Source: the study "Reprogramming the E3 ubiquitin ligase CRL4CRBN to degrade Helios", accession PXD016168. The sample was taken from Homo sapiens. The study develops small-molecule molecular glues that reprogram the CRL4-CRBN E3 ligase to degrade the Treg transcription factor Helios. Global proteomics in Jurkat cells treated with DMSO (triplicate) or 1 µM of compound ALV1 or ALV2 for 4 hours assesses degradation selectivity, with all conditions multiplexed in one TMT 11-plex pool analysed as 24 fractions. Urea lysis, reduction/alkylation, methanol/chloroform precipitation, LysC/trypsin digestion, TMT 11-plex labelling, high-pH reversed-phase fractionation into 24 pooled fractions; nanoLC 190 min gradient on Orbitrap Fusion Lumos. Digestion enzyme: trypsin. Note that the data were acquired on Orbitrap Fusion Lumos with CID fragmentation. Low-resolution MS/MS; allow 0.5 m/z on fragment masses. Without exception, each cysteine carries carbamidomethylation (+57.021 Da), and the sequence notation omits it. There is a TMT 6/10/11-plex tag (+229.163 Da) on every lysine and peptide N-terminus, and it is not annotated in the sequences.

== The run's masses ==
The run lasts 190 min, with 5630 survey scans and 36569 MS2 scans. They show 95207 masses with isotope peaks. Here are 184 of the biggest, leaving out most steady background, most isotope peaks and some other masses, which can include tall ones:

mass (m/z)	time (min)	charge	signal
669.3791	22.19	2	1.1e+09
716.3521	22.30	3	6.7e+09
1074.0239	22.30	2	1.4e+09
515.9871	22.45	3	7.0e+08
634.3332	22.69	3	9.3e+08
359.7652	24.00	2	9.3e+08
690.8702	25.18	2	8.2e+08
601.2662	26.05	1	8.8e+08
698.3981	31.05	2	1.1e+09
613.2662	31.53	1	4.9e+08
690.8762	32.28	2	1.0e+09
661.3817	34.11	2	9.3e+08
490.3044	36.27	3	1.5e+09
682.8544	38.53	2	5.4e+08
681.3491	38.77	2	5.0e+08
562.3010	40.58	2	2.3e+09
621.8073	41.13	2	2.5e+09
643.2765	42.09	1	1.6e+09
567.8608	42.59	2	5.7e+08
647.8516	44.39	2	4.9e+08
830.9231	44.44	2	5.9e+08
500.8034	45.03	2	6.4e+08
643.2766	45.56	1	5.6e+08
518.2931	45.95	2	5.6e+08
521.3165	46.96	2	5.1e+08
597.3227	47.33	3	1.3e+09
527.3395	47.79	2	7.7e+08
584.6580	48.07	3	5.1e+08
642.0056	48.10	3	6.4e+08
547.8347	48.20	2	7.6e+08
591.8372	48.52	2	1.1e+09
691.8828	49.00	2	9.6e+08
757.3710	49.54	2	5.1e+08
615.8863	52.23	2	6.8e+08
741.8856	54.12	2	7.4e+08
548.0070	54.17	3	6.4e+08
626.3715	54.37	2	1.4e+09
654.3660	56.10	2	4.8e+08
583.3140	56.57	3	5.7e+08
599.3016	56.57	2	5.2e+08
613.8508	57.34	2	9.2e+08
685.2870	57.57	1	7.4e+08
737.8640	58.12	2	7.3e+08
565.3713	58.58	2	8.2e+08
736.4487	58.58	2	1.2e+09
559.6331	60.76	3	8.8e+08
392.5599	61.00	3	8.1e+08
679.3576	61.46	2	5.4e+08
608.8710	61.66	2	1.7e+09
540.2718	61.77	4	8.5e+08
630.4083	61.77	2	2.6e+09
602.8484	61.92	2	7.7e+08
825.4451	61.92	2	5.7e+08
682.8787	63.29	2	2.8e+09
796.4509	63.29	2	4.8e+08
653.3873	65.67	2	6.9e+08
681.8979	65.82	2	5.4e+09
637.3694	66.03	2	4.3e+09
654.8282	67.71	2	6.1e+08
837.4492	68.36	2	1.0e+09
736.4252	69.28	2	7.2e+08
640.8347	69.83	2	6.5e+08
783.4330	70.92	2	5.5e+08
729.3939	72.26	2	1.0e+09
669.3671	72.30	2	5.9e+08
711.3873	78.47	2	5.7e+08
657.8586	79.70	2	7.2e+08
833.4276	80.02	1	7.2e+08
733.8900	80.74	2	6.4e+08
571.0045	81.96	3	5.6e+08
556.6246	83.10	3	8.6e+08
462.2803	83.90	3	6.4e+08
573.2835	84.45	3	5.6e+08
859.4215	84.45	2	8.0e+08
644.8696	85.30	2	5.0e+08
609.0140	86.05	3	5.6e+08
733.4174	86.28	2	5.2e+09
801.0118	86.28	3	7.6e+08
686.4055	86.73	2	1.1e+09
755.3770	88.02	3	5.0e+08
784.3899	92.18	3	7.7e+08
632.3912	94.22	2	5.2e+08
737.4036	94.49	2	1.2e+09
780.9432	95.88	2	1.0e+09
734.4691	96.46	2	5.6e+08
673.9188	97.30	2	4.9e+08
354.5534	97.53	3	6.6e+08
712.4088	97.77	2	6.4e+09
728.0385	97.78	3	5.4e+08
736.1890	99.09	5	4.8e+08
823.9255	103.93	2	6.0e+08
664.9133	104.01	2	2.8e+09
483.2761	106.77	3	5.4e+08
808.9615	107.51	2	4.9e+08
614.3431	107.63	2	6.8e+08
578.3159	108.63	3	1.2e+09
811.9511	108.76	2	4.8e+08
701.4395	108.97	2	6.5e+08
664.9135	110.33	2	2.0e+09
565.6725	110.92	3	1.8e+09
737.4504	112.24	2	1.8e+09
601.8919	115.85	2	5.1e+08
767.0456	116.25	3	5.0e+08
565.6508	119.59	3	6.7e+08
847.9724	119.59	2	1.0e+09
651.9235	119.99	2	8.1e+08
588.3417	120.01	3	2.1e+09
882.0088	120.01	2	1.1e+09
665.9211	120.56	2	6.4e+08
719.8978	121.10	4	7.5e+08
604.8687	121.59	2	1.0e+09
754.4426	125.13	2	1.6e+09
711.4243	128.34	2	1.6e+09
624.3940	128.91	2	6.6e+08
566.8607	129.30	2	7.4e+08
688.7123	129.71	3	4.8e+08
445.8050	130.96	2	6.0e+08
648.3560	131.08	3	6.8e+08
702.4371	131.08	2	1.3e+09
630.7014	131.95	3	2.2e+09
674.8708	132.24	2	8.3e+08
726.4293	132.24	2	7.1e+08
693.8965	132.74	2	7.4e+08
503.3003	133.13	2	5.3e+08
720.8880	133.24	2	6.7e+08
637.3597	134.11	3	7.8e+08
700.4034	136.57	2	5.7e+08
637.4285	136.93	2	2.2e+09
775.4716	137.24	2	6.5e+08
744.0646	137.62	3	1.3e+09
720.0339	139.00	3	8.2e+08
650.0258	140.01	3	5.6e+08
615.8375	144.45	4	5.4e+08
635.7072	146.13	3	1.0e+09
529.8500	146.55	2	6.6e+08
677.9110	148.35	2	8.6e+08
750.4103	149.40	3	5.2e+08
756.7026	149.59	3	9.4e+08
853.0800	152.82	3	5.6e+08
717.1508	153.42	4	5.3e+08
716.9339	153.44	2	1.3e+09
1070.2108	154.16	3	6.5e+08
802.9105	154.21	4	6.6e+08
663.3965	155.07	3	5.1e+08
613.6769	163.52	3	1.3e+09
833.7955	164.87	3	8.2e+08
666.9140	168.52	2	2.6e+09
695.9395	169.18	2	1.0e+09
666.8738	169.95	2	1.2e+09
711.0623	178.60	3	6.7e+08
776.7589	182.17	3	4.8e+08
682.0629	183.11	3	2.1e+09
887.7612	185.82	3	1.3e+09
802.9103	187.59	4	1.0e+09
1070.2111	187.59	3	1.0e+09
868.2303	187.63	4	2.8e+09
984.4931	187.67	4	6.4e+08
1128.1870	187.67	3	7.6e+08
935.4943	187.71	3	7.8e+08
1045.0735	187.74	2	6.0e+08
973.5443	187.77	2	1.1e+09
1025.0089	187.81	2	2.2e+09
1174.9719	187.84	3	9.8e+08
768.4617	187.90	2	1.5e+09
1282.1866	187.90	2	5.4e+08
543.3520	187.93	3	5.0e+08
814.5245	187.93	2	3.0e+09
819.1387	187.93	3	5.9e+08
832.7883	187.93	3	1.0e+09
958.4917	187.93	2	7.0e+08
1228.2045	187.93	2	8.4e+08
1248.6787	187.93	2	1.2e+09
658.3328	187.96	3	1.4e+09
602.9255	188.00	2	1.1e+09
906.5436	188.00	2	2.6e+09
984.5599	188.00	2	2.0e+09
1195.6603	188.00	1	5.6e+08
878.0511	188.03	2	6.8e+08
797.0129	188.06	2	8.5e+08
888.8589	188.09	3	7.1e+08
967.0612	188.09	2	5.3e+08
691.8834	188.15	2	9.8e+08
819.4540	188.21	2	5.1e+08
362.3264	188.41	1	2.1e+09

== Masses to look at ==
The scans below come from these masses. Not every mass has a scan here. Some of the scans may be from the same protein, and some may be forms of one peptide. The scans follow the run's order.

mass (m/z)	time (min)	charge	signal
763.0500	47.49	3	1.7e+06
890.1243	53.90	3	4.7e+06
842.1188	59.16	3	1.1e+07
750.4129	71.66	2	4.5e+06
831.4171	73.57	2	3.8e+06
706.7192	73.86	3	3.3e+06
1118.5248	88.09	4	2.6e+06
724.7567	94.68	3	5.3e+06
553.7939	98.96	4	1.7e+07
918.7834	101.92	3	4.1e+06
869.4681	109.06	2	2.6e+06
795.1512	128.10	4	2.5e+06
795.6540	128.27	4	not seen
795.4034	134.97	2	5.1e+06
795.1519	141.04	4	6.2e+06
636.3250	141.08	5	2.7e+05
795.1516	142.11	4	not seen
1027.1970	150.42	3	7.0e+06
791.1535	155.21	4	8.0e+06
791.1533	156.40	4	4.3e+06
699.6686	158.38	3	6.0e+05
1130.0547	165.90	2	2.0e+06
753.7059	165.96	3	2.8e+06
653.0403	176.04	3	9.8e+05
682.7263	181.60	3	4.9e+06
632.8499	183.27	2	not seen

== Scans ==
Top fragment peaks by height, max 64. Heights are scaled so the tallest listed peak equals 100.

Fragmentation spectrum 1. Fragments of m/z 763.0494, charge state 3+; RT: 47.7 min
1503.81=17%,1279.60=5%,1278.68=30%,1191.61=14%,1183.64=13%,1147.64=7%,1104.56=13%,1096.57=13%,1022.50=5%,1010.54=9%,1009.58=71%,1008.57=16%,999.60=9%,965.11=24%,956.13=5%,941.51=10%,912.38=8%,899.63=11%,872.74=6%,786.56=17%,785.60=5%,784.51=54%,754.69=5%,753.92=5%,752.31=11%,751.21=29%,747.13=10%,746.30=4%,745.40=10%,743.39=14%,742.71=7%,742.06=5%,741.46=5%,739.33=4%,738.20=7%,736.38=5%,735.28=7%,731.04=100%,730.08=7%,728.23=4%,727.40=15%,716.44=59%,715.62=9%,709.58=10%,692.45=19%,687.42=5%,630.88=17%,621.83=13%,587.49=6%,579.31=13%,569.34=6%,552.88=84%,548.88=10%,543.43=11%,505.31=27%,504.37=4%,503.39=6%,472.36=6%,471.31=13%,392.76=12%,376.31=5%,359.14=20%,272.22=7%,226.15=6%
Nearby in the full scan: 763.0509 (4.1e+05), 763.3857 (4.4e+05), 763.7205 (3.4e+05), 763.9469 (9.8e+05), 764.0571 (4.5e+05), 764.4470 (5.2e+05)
Ions assigned:
272.22,y2 +PR
359.14,y3 +S
543.43,y5 +AL
687.42,y7 +GS
784.51,y8 +P
392.76,y8++
1009.58,y10 +PQ
505.31,y10++
1096.57,y11 +S
548.88,y11++
1183.64,y12 +S
738.20,y14++ +QY
786.56,y15++ +P
569.34,b3 +NPQ
716.44,b4 +M(+15.99)
941.51,b6 +PQ
471.31,b6++
1104.56,b7 +Y
552.88,b7++
1191.61,b8 +S
1278.68,b9 +S
1503.81,b11 +PQ
965.11,b16++
1008.57,b17++ +S
630.88,b9-H2O++
743.39,b11-H2O++
899.63,b15-H2O++
956.13,b16-H2O++
999.60,b17-H2O++
785.60,y8 iso1
1010.54,y10 iso1
1279.60,b9 iso1
Top candidate: NPQM(+15.99)PQYSSPQPGSALSPR - near certain

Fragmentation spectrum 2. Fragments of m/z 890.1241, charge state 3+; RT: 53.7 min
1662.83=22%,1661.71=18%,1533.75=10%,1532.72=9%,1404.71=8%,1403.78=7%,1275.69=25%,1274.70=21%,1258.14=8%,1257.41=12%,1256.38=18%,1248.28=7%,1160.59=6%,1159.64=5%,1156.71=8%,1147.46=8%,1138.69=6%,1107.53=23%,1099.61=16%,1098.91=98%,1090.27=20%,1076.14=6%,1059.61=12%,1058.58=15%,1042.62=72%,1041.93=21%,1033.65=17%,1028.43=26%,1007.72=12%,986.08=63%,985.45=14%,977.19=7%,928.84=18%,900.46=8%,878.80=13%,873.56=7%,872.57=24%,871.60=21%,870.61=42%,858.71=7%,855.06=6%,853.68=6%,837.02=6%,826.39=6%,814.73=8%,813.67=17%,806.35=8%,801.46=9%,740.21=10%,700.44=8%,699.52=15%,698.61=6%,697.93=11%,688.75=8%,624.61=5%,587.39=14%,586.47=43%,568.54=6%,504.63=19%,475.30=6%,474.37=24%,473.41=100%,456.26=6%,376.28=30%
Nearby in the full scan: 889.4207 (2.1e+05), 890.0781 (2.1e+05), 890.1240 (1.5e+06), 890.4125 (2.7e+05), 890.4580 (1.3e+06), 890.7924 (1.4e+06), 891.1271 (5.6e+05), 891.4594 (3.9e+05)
Ions assigned:
376.28,y1 +K
473.41,y2 +P
586.47,y3 +L
699.52,y4 +I
813.67,y5 +N
870.61,y6 +G
1007.72,y7 +H
697.93,y10++ +EEE
801.46,b6
872.57,b7 +A
1058.58,b9 +SV
1159.64,b10 +T
1274.70,b11 +D
1403.78,b12 +E
1532.72,b13 +E
1661.71,b14 +E
928.84,b16++ +HG
985.45,b17++ +N
853.68,y6-NH3
1041.93,b18++ or y17++
1090.27,y18-H2O++ or b19-NH3++
1098.91,b19++ or y18++
474.37,y2 iso1
587.39,y3 iso1
700.44,y4 iso1
814.73,y5 iso1
871.60,y6 iso1
873.56,b7 iso1
1059.61,b9 iso1
1533.75,b13 iso1
1662.83,b14 iso1
Top candidate: QGGNTNASVTDEEEHGNILPK - near certain

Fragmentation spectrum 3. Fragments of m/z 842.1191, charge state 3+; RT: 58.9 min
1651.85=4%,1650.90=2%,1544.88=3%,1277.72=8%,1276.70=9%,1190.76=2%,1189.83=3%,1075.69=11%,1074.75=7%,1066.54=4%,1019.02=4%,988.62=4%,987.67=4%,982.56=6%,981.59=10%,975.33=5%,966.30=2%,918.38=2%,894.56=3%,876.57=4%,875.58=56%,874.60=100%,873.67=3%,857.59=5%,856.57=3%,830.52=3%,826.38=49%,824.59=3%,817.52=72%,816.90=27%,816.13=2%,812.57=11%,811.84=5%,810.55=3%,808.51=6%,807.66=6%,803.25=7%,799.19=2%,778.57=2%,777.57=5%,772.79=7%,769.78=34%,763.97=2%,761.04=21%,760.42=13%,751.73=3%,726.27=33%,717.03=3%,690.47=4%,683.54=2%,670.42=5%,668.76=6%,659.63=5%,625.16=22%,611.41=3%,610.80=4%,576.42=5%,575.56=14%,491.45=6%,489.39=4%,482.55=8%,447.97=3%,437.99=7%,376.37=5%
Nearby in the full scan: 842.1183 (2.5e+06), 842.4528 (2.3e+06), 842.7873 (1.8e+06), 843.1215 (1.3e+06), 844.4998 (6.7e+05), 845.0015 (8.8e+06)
Ions assigned:
376.37,y1 +K
489.39,y2 +L
690.47,y4 +NS
777.57,y5 +S
874.60,y6 +P
437.99,y6++
987.67,y7 +L
1074.75,y8 +S
1189.83,y9 +D
1276.70,y10 +S
816.13,y14++
670.42,b5
894.56,b7 +HS
447.97,b7++
981.59,b8 +S
491.45,b8++
575.56,b10++ +PA
625.16,b11++ +V
726.27,b13++ +SD
769.78,b14++ +S
1650.90,b15 +L
826.38,b15++
856.57,y6-H2O
857.59,y6-NH3
816.90,b15-H2O++
760.42,b14-H2O++ or y5-NH3
778.57,y5 iso1
875.58,y6 iso1
982.56,b8 iso1
1190.76,y9 iso1
1277.72,y10 iso1
Top candidate: AGPSQHSSPAVSDSLPSNSLK - near certain

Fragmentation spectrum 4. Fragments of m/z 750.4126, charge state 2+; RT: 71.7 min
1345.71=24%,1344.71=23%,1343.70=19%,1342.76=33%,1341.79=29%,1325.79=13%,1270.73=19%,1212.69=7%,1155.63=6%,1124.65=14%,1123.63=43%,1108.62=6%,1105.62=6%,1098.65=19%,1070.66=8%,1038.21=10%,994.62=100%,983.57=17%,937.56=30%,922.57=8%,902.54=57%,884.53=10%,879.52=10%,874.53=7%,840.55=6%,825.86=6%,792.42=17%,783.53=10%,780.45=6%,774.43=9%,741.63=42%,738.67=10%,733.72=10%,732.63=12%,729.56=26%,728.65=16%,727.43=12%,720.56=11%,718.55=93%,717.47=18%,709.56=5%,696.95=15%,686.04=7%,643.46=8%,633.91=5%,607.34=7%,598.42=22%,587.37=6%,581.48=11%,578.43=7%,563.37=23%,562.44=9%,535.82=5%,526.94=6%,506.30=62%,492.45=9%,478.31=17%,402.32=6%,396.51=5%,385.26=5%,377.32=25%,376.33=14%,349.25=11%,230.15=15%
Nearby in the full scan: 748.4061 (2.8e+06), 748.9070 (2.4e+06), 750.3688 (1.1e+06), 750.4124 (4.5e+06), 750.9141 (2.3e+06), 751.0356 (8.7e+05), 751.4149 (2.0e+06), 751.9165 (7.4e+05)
Ions assigned:
402.32,y4
598.42,y6 +PV
783.53,y8 +GQ
840.55,y9 +G
937.56,y10 +P
994.62,y11 +G
1123.63,y12 +E
562.44,y12++
377.32,b1 +F
506.30,b2 +E
563.37,b3 +G
717.47,b5 +PG
774.43,b6 +G
902.54,b7 +Q
1098.65,b9 +PV
1155.63,b10 +G
1212.69,b11 +G
1325.79,b12 +L
385.26,y4-NH3
581.48,y6-NH3
709.56,y7-NH3
1105.62,y12-H2O
643.46,b4-NH3
884.53,b7-H2O
349.25,a1
478.31,a2
874.53,a7
1070.66,a9
741.63,precursor-H2O++
1124.65,y12 iso1
Top candidate: FEGPGGQPVGGLR - near certain

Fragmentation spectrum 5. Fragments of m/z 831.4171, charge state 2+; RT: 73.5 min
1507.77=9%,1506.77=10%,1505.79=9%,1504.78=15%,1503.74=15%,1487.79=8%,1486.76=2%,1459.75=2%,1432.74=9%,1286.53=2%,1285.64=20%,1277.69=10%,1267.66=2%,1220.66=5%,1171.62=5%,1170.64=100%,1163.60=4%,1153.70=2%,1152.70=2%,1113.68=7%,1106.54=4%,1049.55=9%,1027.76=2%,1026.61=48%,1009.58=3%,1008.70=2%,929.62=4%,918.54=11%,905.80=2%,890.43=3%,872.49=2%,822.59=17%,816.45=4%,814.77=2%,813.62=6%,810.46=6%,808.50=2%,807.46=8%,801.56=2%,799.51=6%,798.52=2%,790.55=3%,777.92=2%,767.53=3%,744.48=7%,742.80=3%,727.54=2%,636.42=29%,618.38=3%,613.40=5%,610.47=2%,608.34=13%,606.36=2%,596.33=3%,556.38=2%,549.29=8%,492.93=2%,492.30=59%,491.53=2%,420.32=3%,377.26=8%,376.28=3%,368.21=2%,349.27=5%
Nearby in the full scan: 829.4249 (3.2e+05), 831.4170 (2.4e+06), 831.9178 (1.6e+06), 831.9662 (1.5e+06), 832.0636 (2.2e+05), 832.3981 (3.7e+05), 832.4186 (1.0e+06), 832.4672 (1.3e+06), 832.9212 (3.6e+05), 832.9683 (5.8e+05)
Ions assigned:
556.38,y6
613.40,y7 +G
744.48,y8 +M
872.49,y9 +Q
929.62,y10 +G
1026.61,y11 +P
1113.68,y12 +S
1170.64,y13 +G
1285.64,y14 +D
377.26,b1 +F
492.30,b2 +D
549.29,b3 +G
636.42,b4 +S
790.55,b6 +PG
918.54,b7 +Q
1049.55,b8 +M
1106.54,b9 +G
1163.60,b10 +G
1220.66,b11 +G
1277.69,b12 +G
1487.79,b14 +PL
368.21,y3-NH3
596.33,y7-NH3
1009.58,y11-NH3
1152.70,y13-H2O
1153.70,y13-NH3
1267.66,y14-H2O
618.38,b4-H2O
349.27,a1
608.34,a4
1459.75,a14
822.59,precursor-H2O++
1027.76,y11 iso1
1171.62,y13 iso1
1286.53,y14 iso1
Top candidate: FDGSPGQMGGGGPLR - near certain

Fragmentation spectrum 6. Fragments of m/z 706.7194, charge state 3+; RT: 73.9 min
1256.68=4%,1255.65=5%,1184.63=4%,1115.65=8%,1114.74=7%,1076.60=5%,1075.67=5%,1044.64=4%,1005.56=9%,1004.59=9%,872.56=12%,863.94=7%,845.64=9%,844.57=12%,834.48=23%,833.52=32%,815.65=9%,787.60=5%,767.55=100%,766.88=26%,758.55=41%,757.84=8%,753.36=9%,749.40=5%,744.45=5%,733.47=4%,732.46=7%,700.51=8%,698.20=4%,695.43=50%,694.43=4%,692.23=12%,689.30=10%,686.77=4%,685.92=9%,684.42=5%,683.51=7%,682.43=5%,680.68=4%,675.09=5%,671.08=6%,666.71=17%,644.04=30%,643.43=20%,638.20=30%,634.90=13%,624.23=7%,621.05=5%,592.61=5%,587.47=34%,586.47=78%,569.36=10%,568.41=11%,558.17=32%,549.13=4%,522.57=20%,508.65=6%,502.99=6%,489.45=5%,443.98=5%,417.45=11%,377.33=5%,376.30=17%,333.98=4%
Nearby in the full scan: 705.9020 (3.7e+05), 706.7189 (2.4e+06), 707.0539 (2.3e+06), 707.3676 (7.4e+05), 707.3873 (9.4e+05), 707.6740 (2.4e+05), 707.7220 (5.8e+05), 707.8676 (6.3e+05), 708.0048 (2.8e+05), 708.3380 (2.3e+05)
Ions assigned:
376.30,y1 +K
489.45,y2 +L
586.47,y3 +P
700.51,y4 +N
787.60,y5 +S
844.57,y6 +G
1004.59,y7 +C
502.99,y7++
1075.67,y8 +A
643.43,y10++ +PL
732.46,b4
833.52,b5 +T
417.45,b5++
522.57,b7++ +PL
1114.74,b8 +A
558.17,b8++
638.20,b9++ +C
666.71,b10++ +G
766.88,b12++ +SN
815.65,b13++ +P
568.41,y3-H2O
683.51,y4-NH3
377.33,y1 iso1
587.47,y3 iso1
733.47,b4 iso1
Top candidate: TTHYTPLACGSNPLK - near certain

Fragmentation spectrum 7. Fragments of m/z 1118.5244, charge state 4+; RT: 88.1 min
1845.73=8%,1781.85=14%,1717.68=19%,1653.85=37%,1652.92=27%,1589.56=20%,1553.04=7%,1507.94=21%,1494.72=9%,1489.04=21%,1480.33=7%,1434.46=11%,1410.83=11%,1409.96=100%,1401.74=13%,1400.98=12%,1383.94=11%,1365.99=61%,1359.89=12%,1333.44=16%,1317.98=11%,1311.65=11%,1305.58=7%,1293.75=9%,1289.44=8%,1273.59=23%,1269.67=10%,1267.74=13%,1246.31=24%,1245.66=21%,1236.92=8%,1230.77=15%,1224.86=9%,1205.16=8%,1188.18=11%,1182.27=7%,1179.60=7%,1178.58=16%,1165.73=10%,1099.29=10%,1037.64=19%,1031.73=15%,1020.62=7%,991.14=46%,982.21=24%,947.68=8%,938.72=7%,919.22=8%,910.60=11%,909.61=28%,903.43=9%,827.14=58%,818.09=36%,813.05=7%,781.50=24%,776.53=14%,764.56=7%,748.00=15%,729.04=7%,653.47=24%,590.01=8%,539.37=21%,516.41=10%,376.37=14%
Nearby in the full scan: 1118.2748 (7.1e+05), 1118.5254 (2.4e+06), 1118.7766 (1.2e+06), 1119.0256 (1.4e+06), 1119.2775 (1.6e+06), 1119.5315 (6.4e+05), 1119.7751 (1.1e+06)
Ions assigned:
376.37,y1 +K
539.37,y2 +Y
653.47,y3 +N
781.50,y4 +Q
909.61,y5 +Q
1037.64,y6 +Q
1165.73,y7 +Q
1293.75,y8 +Q
729.04,y9++ +Y
1246.31,y18++
1289.44,y19++ +S
1409.96,y22++ +PSG
903.43,b6
516.41,b7++ +Q
1178.58,b8 +F
590.01,b8++
1494.72,b11 +STQ
748.00,b11++
776.53,b12++ +G
1652.92,b13 +T
827.14,b13++
919.22,b15++ +PS
947.68,b16++ +G
991.14,b17++ +S
1205.16,b21++
1269.67,b22++ +Q(+0.98)
1653.85,b28++
1717.68,b29++ +Q
1781.85,b30++ +Q
1845.73,b31++ +Q
764.56,y4-NH3
1020.62,y6-NH3
1480.33,y24-H2O++
818.09,b13-H2O++
982.21,b17-H2O++
910.60,y5 iso1
1179.60,b8 iso1
Top candidate: HDSYGNQFSTQGTPSGSPFPSQ(+0.98)QTTM(+15.99)YQQQQQNYK - likely; else HDSYGNQFSTQGTPSGSPFPSQQ(+0.98)TTM(+15.99)YQQQQQNYK - long shot; else HDSYGNQFSTQGTPSGSPFPSQQTTM(+15.99)YQQQQQNYK via the M+1 peak - long shot

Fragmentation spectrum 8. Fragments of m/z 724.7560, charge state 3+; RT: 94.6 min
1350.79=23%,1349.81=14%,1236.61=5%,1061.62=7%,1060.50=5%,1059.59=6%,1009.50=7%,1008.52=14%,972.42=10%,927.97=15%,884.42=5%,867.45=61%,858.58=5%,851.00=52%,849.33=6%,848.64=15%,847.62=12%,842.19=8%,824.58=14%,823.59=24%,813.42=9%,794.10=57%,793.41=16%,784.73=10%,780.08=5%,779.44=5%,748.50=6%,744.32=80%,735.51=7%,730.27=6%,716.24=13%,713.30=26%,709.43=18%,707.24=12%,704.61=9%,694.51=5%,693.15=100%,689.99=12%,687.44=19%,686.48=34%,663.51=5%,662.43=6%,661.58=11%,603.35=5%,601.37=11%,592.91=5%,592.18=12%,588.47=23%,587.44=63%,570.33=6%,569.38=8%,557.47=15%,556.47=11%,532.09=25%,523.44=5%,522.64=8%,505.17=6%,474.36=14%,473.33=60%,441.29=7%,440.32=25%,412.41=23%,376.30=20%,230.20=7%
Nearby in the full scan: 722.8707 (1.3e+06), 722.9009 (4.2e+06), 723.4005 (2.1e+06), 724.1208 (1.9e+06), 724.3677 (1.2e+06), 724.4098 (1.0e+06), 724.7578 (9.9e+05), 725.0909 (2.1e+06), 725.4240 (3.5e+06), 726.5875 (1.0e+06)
Ions assigned:
376.30,y1 +K
473.33,y2 +P
587.44,y3 +N
686.48,y4 +V
823.59,y5 +H
713.30,y11++
867.45,y14++ +PPN
440.32,b2 +PL
748.50,b5 +PPN
847.62,b6 +V
532.09,b8++ +NT
1236.61,b10 +SS
1349.81,b11 +I
744.32,b12++ +H
793.41,b13++ +V
569.38,y3-H2O
784.73,b13-H2O++
412.41,y5++ or a2
441.29,b2 iso1
474.36,y2 iso1
588.47,y3 iso1
687.44,y4 iso1
824.58,y5 iso1
Top candidate: PLPPNVNTSSIHVNPK - near certain

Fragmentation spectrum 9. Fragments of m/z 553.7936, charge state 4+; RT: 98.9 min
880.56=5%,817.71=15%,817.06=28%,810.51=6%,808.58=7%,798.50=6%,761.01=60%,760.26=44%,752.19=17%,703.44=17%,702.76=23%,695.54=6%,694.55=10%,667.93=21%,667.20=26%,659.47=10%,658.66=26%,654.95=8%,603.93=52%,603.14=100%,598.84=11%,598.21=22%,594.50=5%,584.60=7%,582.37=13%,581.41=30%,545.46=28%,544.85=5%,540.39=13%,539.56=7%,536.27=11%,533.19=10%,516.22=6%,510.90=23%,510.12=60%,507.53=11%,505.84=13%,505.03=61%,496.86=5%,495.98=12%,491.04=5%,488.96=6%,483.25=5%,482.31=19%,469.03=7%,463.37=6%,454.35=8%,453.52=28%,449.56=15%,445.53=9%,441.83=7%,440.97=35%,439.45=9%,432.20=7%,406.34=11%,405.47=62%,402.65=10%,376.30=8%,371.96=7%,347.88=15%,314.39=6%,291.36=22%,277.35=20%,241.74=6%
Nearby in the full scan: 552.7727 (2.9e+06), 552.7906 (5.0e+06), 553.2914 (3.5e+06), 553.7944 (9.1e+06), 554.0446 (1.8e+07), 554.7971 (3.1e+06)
Ions assigned:
376.30,y1 +K
314.39,y3++ +NH
453.52,y5++ +YD
510.12,y6++ +L
603.14,y7++ +W
667.20,y8++ +Q
702.76,y9++ +A
760.26,y10++ +D
482.31,b2 +HD
241.74,b2++
581.41,b3 +V
291.36,b3++
694.55,b4 +L
347.88,b4++
405.47,b5++ +D
880.56,b6 +A
440.97,b6++
505.03,b7++ +Q
598.21,b8++ +W
495.98,b7-H2O++
483.25,b2 iso1
582.37,b3 iso1
695.54,b4 iso1
Top candidate: HDVLDAQWLYDNHK - near certain

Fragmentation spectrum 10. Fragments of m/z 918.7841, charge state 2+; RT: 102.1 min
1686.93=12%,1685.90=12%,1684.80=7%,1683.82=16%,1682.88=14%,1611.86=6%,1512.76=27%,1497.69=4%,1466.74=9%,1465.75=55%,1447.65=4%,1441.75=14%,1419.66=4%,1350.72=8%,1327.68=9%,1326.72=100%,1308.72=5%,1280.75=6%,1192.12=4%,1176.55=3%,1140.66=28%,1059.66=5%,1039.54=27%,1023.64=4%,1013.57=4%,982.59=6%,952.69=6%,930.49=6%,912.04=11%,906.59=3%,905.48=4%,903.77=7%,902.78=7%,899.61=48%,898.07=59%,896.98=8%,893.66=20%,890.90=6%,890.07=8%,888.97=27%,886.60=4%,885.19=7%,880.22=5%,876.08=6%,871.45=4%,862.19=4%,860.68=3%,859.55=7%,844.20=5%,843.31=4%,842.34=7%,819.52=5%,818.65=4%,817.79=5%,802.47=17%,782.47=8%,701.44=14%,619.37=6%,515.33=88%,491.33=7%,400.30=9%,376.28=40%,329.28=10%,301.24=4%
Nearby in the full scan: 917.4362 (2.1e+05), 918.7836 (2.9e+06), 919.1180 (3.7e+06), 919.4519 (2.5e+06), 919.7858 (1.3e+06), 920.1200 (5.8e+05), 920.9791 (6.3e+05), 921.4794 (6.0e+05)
Ions assigned: no ion series assigned
Top candidate: unidentified

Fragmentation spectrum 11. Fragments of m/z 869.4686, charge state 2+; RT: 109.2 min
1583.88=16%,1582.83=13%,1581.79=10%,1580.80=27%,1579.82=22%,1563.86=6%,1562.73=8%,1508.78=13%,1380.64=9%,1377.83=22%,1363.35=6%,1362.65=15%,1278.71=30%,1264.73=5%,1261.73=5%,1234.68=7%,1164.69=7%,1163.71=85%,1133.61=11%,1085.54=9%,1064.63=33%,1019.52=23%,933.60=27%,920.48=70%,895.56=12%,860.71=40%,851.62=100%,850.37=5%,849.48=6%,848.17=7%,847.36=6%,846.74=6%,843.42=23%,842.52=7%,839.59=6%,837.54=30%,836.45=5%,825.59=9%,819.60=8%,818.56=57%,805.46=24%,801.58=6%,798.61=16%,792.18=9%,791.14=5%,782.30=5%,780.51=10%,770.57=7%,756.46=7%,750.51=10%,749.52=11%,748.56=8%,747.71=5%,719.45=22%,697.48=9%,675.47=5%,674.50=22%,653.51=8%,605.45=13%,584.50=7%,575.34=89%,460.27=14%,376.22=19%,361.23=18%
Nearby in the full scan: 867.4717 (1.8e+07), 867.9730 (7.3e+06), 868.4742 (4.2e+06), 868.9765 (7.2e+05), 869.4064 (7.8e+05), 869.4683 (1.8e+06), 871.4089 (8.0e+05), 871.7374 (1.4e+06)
Ions assigned:
376.22,y1 +K
605.45,y3 +TQ
719.45,y4 +N
818.56,y5 +V
933.60,y6 +D
1064.63,y7 +M
1163.71,y8 +V
1278.71,y9 +D
1377.83,y10 +V
361.23,b1 +M
460.27,b2 +V
575.34,b3 +D
674.50,b4 +V
805.46,b5 +M
920.48,b6 +D
1019.52,b7 +V
1133.61,b8 +N
1234.68,b9 +T
1362.65,b10 +Q
801.58,y5-NH3
1261.73,y9-NH3
860.71,precursor-H2O++
675.47,b4 iso1
819.60,y5 iso1
1164.69,y8 iso1
Top candidate: MVDVMDVNTQK - near certain

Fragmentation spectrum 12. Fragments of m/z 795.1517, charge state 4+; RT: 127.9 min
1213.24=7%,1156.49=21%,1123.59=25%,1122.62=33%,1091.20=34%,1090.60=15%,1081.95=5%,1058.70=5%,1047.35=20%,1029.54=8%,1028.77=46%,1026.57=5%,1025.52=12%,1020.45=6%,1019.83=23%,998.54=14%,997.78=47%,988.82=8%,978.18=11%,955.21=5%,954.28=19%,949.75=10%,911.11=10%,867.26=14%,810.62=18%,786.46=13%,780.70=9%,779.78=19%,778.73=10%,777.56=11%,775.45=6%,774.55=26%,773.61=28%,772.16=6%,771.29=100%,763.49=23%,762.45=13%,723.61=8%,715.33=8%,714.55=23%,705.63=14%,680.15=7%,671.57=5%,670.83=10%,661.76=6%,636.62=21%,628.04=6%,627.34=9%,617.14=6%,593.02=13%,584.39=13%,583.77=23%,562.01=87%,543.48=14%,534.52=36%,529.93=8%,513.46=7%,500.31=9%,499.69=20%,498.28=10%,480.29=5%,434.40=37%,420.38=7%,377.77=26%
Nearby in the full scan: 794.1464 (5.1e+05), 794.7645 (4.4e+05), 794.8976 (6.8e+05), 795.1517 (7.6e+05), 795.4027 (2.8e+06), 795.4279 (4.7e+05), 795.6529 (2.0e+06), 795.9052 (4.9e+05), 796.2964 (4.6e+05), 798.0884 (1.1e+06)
Ions assigned:
1025.52,y8
513.46,y8++
1122.62,y9 +P
562.01,y9++
705.63,y12++ +EGT
810.62,y14++ +PI
954.28,y17++ +SSL
997.78,y18++ +S
1047.35,y19++ +V
1090.60,y20++ +S
498.28,b2 +MH
377.77,b5++ +AGQ
434.40,b6++ +L
499.69,b7++ +M
543.48,b8++ +S
593.02,b9++ +V
723.61,b12++ +SSS
779.78,b13++ +L
949.75,b16++ +PIE
978.18,b17++ +G
1028.77,b18++ +T
480.29,b2-H2O
636.62,b10++ or y17+++
867.26,y15++ or b6
1156.49,y21++ or a9
1026.57,y8 iso1
1123.59,y9 iso1
Top candidate: MHAGQLMSVSSSLPIEGTPPPQM(+15.99)PHFR - near certain

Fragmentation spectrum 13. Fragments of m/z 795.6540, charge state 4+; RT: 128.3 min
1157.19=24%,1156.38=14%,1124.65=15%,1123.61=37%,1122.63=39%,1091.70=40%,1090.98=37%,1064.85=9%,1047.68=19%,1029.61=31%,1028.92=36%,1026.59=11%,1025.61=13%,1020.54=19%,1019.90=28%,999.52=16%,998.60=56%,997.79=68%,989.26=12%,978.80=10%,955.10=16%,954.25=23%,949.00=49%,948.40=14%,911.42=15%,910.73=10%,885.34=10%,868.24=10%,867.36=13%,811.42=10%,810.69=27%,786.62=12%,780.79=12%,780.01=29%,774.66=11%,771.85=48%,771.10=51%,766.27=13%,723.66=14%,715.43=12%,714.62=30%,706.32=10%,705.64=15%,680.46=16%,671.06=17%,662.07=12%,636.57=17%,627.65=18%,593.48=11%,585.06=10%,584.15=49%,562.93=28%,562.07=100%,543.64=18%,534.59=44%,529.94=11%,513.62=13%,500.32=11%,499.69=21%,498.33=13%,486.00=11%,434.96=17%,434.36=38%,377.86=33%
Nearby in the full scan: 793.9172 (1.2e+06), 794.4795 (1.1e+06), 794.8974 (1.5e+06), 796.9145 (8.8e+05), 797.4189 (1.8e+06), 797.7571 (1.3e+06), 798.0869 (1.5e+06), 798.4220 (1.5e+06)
Ions assigned:
1025.61,y8
1122.63,y9 +P
562.07,y9++
810.69,y14++
910.73,y16++ +SL
954.25,y17++ +S
997.79,y18++ +S
1090.98,y20++ +SV
1156.38,y21++ +M
498.33,b2 +MH
377.86,b5++ +AGQ
434.36,b6++ +L
780.01,b13++
885.34,b15++ +PI
1028.92,b18++ +EGT
911.42,y7-NH3
636.57,b10++ or y17+++
771.10,y21+++ or b13-H2O++
867.36,b6 or y15++
1026.59,y8 iso1
Top candidate: MHAGQLMSVSSSLPIEGTPPPQM(+15.99)PHFR via the M+2 peak - near certain

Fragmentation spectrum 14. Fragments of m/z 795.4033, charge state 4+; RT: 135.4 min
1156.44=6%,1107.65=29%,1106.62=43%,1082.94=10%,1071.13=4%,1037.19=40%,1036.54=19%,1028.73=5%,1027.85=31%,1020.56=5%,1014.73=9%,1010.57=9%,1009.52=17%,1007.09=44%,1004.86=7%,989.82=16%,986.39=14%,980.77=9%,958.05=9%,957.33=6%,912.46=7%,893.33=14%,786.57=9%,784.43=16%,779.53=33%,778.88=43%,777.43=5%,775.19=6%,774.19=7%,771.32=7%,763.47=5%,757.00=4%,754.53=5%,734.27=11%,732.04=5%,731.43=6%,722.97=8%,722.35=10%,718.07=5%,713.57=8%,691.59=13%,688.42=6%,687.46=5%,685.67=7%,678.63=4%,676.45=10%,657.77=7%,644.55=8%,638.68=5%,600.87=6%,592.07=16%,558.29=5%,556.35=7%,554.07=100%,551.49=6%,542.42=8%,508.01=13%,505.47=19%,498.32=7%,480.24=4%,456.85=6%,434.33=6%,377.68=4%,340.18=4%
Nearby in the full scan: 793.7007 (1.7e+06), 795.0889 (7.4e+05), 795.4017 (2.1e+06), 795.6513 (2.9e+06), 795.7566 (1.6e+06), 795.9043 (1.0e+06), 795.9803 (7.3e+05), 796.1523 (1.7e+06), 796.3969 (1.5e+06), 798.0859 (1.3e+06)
Ions assigned:
556.35,y4
687.46,y5 +M
912.46,y7 +PQ
1009.52,y8 +P
505.47,y8++
1106.62,y9 +P
554.07,y9++
989.82,y18++
1082.94,y20++ +SV
498.32,b2 +MH
754.53,b5 +AGQ
434.33,b6++ +L
1014.73,b7 +M(+15.99)
508.01,b7++
600.87,b9++ +SV
731.43,b12++ +SSS
893.33,b15++ +LPI
986.39,b17++ +EG
1036.54,b18++ +T
980.77,y18-H2O++
480.24,b2-H2O
778.88,b13-H2O++
1027.85,b18-H2O++
722.35,y20+++ or b12-H2O++
1010.57,y8 iso1
1107.65,y9 iso1
Top candidate: MHAGQLM(+15.99)SVSSSLPIEGTPPPQMPHFR via the M+1 peak - near certain

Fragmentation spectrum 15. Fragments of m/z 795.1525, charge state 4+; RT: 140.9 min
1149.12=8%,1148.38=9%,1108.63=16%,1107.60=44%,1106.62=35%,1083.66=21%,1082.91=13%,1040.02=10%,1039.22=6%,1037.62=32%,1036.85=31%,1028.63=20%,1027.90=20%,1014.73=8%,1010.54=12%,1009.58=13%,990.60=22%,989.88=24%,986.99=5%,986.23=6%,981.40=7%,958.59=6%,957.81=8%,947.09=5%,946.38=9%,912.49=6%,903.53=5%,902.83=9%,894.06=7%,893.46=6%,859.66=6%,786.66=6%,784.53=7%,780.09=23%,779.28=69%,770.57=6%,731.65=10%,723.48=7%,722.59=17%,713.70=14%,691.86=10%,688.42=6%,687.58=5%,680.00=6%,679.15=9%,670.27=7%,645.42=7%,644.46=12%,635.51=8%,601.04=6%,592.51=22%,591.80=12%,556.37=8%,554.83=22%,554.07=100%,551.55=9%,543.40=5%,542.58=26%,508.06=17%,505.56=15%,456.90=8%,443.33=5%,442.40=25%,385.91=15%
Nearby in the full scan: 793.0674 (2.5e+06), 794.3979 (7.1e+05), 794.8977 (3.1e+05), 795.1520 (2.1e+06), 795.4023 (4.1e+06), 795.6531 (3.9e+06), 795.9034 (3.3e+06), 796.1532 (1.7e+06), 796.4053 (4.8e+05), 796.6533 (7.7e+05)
Ions assigned:
556.37,y4
912.49,y7 +PQM
456.90,y7++
1009.58,y8 +P
1106.62,y9 +P
554.07,y9++
902.83,y16++
946.38,y17++ +S
989.88,y18++ +S
1039.22,y19++ +V
1082.91,y20++ +S
1148.38,y21++ +M
770.57,b5
385.91,b5++
442.40,b6++ +L
508.06,b7++ +M
551.55,b8++ +S
601.04,b9++ +V
644.46,b10++ +S
731.65,b12++ +SS
957.81,b16++
986.23,b17++ +G
1036.85,b18++ +T
670.27,y5-NH3
779.28,b13-H2O++ or b13-NH3++
Top candidate: M(+15.99)HAGQLMSVSSSLPIEGTPPPQMPHFR - near certain

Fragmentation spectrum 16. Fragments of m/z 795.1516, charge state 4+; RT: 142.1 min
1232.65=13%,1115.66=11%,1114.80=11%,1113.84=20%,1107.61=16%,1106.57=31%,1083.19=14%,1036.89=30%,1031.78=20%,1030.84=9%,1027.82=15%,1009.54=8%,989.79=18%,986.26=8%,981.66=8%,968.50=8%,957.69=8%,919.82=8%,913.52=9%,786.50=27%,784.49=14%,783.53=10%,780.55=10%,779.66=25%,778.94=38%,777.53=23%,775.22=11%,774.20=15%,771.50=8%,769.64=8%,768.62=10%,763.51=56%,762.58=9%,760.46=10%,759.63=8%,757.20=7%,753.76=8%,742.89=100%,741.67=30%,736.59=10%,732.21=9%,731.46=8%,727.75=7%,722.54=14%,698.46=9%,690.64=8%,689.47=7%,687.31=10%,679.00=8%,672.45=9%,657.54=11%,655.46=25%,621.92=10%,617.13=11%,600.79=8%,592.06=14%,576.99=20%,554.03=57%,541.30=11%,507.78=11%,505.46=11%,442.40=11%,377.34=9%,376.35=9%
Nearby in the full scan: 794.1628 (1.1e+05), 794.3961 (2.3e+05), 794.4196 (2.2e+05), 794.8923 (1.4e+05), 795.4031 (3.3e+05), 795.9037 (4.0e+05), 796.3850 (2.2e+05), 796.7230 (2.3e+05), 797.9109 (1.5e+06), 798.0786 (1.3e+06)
The same precursor as scan 15. Recurring here: scan 15's b12++, b16++, b17++, b18++, y8, y9, y9++ and y18++.
Ions assigned:
687.31,y5
1009.54,y8 +PPQ
505.46,y8++
1106.57,y9 +P
554.03,y9++
753.76,y13++
989.79,y18++
442.40,b6++
507.78,b7++ +M
600.79,b9++ +SV
731.46,b12++ +SSS
957.69,b16++
986.26,b17++ +G
1036.89,b18++ +T
679.00,b11-H2O++
778.94,b13-H2O++
1107.61,y9 iso1
Top candidate: M(+15.99)HAGQLMSVSSSLPIEGTPPPQMPHFR - likely; else MHAGQLM(+15.99)SVSSSLPIEGTPPPQMPHFR - long shot

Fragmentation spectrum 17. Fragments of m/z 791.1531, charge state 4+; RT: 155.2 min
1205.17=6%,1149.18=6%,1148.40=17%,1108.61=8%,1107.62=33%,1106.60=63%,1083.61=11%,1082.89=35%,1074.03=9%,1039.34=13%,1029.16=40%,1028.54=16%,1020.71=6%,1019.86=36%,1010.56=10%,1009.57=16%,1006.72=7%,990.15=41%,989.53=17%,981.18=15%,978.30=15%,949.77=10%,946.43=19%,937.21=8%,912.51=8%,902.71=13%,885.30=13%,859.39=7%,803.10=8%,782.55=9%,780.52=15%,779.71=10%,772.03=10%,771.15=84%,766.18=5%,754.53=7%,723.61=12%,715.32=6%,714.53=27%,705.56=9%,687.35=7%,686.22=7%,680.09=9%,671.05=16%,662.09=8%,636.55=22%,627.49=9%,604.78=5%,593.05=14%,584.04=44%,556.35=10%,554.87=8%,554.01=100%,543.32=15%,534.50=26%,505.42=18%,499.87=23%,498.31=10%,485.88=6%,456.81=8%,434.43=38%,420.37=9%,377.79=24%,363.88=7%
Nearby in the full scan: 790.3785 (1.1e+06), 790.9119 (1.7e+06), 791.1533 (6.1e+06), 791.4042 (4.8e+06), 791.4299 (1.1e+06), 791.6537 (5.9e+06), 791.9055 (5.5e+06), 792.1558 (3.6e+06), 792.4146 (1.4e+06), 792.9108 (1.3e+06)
Against scan 12, this peptide measures about 15.99 Da lighter. The peaks in common include scan 12's b6++, b7++, b8++, b9++, b12++, b16++, b17++ and b18++. Moved by the same mass, divided by the ion's charge: scan 12's y8 to 1009.57, y8++ to 505.42, y9 to 1106.60, y9++ to 554.01, y17++ to 946.43.
Ions assigned:
556.35,y4
687.35,y5 +M
912.51,y7 +PQ
456.81,y7++
1009.57,y8 +P
505.42,y8++
1106.60,y9 +P
554.01,y9++
902.71,y16++
946.43,y17++ +S
989.53,y18++ +S
1039.34,y19++ +V
1082.89,y20++ +S
1148.40,y21++ +M
498.31,b2 +MH
754.53,b5 +AGQ
377.79,b5++
434.43,b6++ +L
499.87,b7++ +M
543.32,b8++ +S
593.05,b9++ +V
636.55,b10++ +S
680.09,b11++ +S
723.61,b12++ +S
885.30,b15++ +LPI
949.77,b16++ +E
978.30,b17++ +G
1028.54,b18++ +T
937.21,y17-H2O++
771.15,b13-H2O++
1010.56,y8 iso1
1107.62,y9 iso1
Top candidate: MHAGQLMSVSSSLPIEGTPPPQMPHFR - near certain

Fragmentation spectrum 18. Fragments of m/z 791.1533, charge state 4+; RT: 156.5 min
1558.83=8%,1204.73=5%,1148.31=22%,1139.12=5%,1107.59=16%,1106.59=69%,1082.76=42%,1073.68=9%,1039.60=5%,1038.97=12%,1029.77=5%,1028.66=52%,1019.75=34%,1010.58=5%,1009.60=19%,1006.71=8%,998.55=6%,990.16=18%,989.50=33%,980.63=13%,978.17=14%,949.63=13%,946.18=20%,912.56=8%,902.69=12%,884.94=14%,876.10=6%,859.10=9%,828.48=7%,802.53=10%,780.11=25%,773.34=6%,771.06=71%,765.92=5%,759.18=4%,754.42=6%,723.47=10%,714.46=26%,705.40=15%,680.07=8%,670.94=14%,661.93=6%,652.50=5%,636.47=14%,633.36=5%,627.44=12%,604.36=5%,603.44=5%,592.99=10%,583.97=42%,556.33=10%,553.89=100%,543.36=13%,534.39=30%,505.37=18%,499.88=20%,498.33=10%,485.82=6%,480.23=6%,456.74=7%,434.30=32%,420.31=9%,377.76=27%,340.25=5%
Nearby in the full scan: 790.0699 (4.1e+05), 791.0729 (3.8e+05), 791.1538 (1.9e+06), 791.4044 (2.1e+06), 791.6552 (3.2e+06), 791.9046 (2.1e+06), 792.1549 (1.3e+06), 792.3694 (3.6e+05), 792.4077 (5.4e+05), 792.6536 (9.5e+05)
Same precursor as scan 17. Shared peaks include scan 17's y9, y9++, y16++, y17++, y18++, y19++, y20++ and y21++.
Ions assigned:
556.33,y4
912.56,y7 +PQM
456.74,y7++
1009.60,y8 +P
505.37,y8++
1106.59,y9 +P
553.89,y9++
604.36,y10++ +T
802.53,y14++
859.10,y15++ +L
902.69,y16++ +S
946.18,y17++ +S
989.50,y18++ +S
1038.97,y19++ +V
1082.76,y20++ +S
1148.31,y21++ +M
765.92,y21+++
1204.73,y22++ +L
498.33,b2 +MH
754.42,b5 +AGQ
377.76,b5++
434.30,b6++ +L
998.55,b7 +M
499.88,b7++
543.36,b8++ +S
592.99,b9++ +V
636.47,b10++ +S
680.07,b11++ +S
723.47,b12++ +S
1558.83,b13 +L
780.11,b13++
828.48,b14++ +P
884.94,b15++ +I
949.63,b16++ +E
978.17,b17++ +G
1028.66,b18++ +T
1073.68,y20-H2O++
1139.12,y21-H2O++
480.23,b2-H2O
771.06,b13-H2O++
876.10,b15-H2O++
1019.75,b18-H2O++
980.63,y18-H2O++ or b7-H2O
1010.58,y8 iso1
1107.59,y9 iso1
Top candidate: MHAGQLMSVSSSLPIEGTPPPQMPHFR - near certain

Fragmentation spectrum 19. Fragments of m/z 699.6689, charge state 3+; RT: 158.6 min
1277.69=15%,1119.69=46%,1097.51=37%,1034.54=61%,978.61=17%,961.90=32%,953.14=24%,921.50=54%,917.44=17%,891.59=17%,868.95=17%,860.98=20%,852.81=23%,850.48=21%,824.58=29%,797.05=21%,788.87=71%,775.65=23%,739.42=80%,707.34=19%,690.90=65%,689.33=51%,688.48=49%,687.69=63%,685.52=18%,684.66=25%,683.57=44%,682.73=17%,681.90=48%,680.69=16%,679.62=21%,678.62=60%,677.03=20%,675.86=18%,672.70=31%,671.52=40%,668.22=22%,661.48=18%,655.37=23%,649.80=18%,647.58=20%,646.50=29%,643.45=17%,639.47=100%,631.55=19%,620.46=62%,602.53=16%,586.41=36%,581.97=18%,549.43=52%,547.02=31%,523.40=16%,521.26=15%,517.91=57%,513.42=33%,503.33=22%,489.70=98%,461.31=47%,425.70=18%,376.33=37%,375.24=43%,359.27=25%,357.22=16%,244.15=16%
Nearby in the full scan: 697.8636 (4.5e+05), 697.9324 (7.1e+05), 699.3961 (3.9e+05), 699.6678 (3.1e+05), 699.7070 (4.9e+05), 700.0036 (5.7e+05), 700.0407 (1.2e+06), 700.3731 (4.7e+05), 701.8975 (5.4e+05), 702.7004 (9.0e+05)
Ions assigned: no ion series assigned
Top candidate: no reliable match

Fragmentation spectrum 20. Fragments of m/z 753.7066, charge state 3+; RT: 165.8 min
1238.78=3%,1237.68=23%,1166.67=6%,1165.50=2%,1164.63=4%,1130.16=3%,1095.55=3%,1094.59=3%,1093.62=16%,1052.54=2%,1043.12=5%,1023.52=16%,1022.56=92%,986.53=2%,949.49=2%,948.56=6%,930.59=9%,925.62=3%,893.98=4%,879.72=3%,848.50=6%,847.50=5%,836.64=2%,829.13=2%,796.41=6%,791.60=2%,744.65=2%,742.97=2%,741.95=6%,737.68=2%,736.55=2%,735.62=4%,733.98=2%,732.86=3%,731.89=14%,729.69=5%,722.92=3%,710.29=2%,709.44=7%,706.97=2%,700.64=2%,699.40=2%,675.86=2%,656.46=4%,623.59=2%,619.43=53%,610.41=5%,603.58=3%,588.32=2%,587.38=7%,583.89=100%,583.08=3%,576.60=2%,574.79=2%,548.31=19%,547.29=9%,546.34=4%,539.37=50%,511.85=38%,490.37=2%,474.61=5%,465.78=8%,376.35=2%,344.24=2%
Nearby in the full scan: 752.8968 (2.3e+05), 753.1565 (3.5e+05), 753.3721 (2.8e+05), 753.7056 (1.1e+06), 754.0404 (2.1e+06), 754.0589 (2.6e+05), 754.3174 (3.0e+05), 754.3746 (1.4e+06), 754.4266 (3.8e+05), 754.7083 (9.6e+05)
Ions assigned:
546.34,y4
709.44,y5 +Y
796.41,y6 +S
925.62,y7 +E
1022.56,y8 +P
511.85,y8++
1093.62,y9 +A
547.29,y9++
1164.63,y10 +A
583.08,y10++
706.97,y12++ +TF
587.38,b3 +DEL
847.50,b5 +PY
948.56,b6 +T
548.31,b7++ +F
1166.67,b8 +A
583.89,b8++
1237.68,b9 +A
619.43,b9++
1043.12,b16++
930.59,b6-H2O
610.41,b9-H2O++
848.50,b13-H2O++
588.32,b3 iso1
710.29,y5 iso1
949.49,b6 iso1
1023.52,y8 iso1
1094.59,y9 iso1
1165.50,y10 iso1
1238.78,b9 iso1
Top candidate: DELPYTFAAPESYEELR - near certain

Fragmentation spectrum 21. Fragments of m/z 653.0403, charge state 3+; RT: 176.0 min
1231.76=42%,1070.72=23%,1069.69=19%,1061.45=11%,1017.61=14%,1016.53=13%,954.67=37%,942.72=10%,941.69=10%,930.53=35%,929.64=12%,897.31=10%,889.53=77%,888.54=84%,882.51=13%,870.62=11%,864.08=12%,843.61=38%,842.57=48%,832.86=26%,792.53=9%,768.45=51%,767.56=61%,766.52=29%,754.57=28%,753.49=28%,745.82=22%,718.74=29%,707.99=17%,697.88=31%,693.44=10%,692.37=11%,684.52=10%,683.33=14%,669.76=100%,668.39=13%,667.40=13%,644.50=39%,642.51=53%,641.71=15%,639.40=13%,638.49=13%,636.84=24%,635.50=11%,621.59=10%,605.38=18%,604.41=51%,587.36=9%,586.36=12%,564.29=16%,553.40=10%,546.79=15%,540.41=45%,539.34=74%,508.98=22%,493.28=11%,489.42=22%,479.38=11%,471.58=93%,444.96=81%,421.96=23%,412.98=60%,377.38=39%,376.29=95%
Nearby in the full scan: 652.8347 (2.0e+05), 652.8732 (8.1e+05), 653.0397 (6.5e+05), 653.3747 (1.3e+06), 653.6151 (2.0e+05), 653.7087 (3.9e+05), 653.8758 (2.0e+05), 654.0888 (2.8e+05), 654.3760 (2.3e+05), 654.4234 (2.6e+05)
Ions assigned:
493.28,y4
564.29,y5 +A
888.54,y8 +PNI
444.96,y8++
1016.53,y9 +Q
508.98,y9++
842.57,b6
941.69,b7 +V
1069.69,b8 +Q
697.88,b11++ +PNI
753.49,b5-H2O
Top candidate: LIEVSAVQPNIANFGR - very likely

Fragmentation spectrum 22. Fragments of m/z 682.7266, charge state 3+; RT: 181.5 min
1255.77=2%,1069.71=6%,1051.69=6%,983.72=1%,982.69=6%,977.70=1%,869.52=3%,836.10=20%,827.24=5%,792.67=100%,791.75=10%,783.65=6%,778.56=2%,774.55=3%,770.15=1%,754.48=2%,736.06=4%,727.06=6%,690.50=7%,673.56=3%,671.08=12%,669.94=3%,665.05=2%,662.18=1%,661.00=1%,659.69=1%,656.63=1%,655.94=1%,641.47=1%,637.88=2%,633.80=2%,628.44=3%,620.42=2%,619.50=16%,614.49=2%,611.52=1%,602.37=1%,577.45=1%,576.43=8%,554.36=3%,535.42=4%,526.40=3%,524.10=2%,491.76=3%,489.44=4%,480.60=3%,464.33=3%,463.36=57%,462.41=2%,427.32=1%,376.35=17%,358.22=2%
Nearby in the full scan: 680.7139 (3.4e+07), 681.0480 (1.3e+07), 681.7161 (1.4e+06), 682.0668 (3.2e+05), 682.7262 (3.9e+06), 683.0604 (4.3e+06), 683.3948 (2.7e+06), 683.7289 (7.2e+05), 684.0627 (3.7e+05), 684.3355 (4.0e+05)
Ions assigned:
376.35,y1 +K
463.36,y2 +S
576.43,y3 +I
690.50,y4 +N
489.44,y6++ +WT
358.22,b1 +Q
554.36,b3 +PV
641.47,b4 +S
754.48,b5 +L
869.52,b6 +D
982.69,b7 +L
491.76,b7++
1069.71,b8 +S
535.42,b8++
1255.77,b9 +W
628.44,b9++
736.06,b11++ +TN
792.67,b12++ +I
673.56,y4-NH3
774.55,y5-NH3
1051.69,b8-H2O
619.50,b9-H2O++
669.94,b10-H2O++
727.06,b11-H2O++
783.65,b12-H2O++
836.10,b13++ or y13-H2O++
464.33,y2 iso1
577.45,y3 iso1
983.72,b7 iso1
Top candidate: QPVSLDLSWTNISK - near certain

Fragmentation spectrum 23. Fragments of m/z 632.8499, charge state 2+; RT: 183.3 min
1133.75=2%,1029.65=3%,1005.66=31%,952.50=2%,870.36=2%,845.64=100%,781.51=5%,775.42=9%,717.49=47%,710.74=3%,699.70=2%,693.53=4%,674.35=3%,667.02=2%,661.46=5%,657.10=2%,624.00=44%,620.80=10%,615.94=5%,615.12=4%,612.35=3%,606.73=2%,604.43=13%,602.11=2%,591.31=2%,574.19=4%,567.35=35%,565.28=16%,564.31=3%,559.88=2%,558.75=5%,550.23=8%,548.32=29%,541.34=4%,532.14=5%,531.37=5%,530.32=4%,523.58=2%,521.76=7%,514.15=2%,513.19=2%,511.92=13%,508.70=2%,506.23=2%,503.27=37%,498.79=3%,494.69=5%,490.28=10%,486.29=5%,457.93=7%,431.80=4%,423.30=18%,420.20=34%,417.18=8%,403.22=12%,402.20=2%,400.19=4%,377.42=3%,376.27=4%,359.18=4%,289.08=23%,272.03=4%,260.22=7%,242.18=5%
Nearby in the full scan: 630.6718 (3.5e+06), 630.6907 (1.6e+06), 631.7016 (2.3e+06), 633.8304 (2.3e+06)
Ions assigned:
260.22,y2 +QL
420.20,y3 +C
548.32,y4 +Q
661.46,y5 +I
775.42,y6 +N
490.28,b2 +FL
604.43,b3 +N
717.49,b4 +I
845.64,b5 +Q
1005.66,b6 +C
1133.75,b7 +Q
242.18,y2-H2O
402.20,y3-H2O
403.22,y3-NH3
530.32,y4-H2O
531.37,y4-NH3
624.00,precursor-H2O++
Top candidate: FLNIQCQL - near certain

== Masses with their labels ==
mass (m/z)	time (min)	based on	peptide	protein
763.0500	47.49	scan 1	NPQM(+15.99)PQYSSPQPGSALSPR	ARID1A
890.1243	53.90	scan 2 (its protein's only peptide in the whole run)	QGGNTNASVTDEEEHGNILPK	WDR53 (rests on one peptide)
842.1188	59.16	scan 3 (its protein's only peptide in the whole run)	AGPSQHSSPAVSDSLPSNSLK	MAP2K5 (rests on one peptide)
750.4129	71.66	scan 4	FEGPGGQPVGGLR	PCF11
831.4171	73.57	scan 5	FDGSPGQMGGGGPLR	PCF11
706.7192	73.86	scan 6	TTHYTPLACGSNPLK	DKC1
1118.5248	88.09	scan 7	HDSYGNQFSTQGTPSGSPFPSQ(+0.98)QTTM(+15.99)YQQQQQNYK (modification uncertain)	ARID1A
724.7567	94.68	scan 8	PLPPNVNTSSIHVNPK	PCF11
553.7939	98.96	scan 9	HDVLDAQWLYDNHK	DKC1
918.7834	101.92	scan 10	unknown	-
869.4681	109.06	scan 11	MVDVMDVNTQK	KDM2A
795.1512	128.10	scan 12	MHAGQLMSVSSSLPIEGTPPPQM(+15.99)PHFR	ERI1
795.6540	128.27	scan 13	MHAGQLMSVSSSLPIEGTPPPQM(+15.99)PHFR via the M+2 peak	ERI1
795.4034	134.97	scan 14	MHAGQLM(+15.99)SVSSSLPIEGTPPPQMPHFR via the M+1 peak	ERI1
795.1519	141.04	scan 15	M(+15.99)HAGQLMSVSSSLPIEGTPPPQMPHFR	ERI1
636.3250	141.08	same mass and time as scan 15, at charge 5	M(+15.99)HAGQLMSVSSSLPIEGTPPPQMPHFR	ERI1
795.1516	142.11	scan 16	M(+15.99)HAGQLMSVSSSLPIEGTPPPQMPHFR (site uncertain)	ERI1
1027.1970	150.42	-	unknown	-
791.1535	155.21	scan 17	MHAGQLMSVSSSLPIEGTPPPQMPHFR	ERI1
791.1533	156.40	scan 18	MHAGQLMSVSSSLPIEGTPPPQMPHFR	ERI1
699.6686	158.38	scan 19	unknown	-
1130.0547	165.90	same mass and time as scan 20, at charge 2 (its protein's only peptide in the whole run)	DELPYTFAAPESYEELR	NOP14 (rests on one peptide)
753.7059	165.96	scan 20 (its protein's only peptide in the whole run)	DELPYTFAAPESYEELR	NOP14 (rests on one peptide)
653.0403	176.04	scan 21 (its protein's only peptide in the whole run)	LIEVSAVQPNIANFGR	FNIP1 (rests on one peptide)
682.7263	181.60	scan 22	QPVSLDLSWTNISK	KDM2A (or a close relative)
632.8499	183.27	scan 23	FLNIQCQL	ERI1

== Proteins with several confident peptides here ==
- Scans 1 and 7: 2 peptides of AT-rich interactive domain-containing protein 1A (ARID1A, O14497). These scans cover residues 756-774 and 1336-1370 of its 2285 residues.
- Scans 4, 5 and 8: 3 peptides of Pre-mRNA cleavage complex 2 protein Pcf11 (PCF11, O94913). These scans cover residues 149-164, 791-805 and 865-877 of its 1555 residues.
- Scans 6 and 9: 2 peptides of H/ACA ribonucleoprotein complex subunit DKC1 (DKC1, O60832). These scans cover residues 66-80 and 264-277 of its 514 residues.
- Scans 11 and 22: 2 peptides of Lysine-specific demethylase 2A (KDM2A, Q9Y2K7). These scans cover residues 107-117 and 953-966 of its 1162 residues. 1 of the peptides could also come from a close relative.
- Scans 12, 13, 14, 15, 16, 17, 18 and 23: 2 peptides of 3'-5' exoribonuclease 1 (ERI1, Q8IV48). These scans cover residues 238-245 and 322-348 of its 349 residues.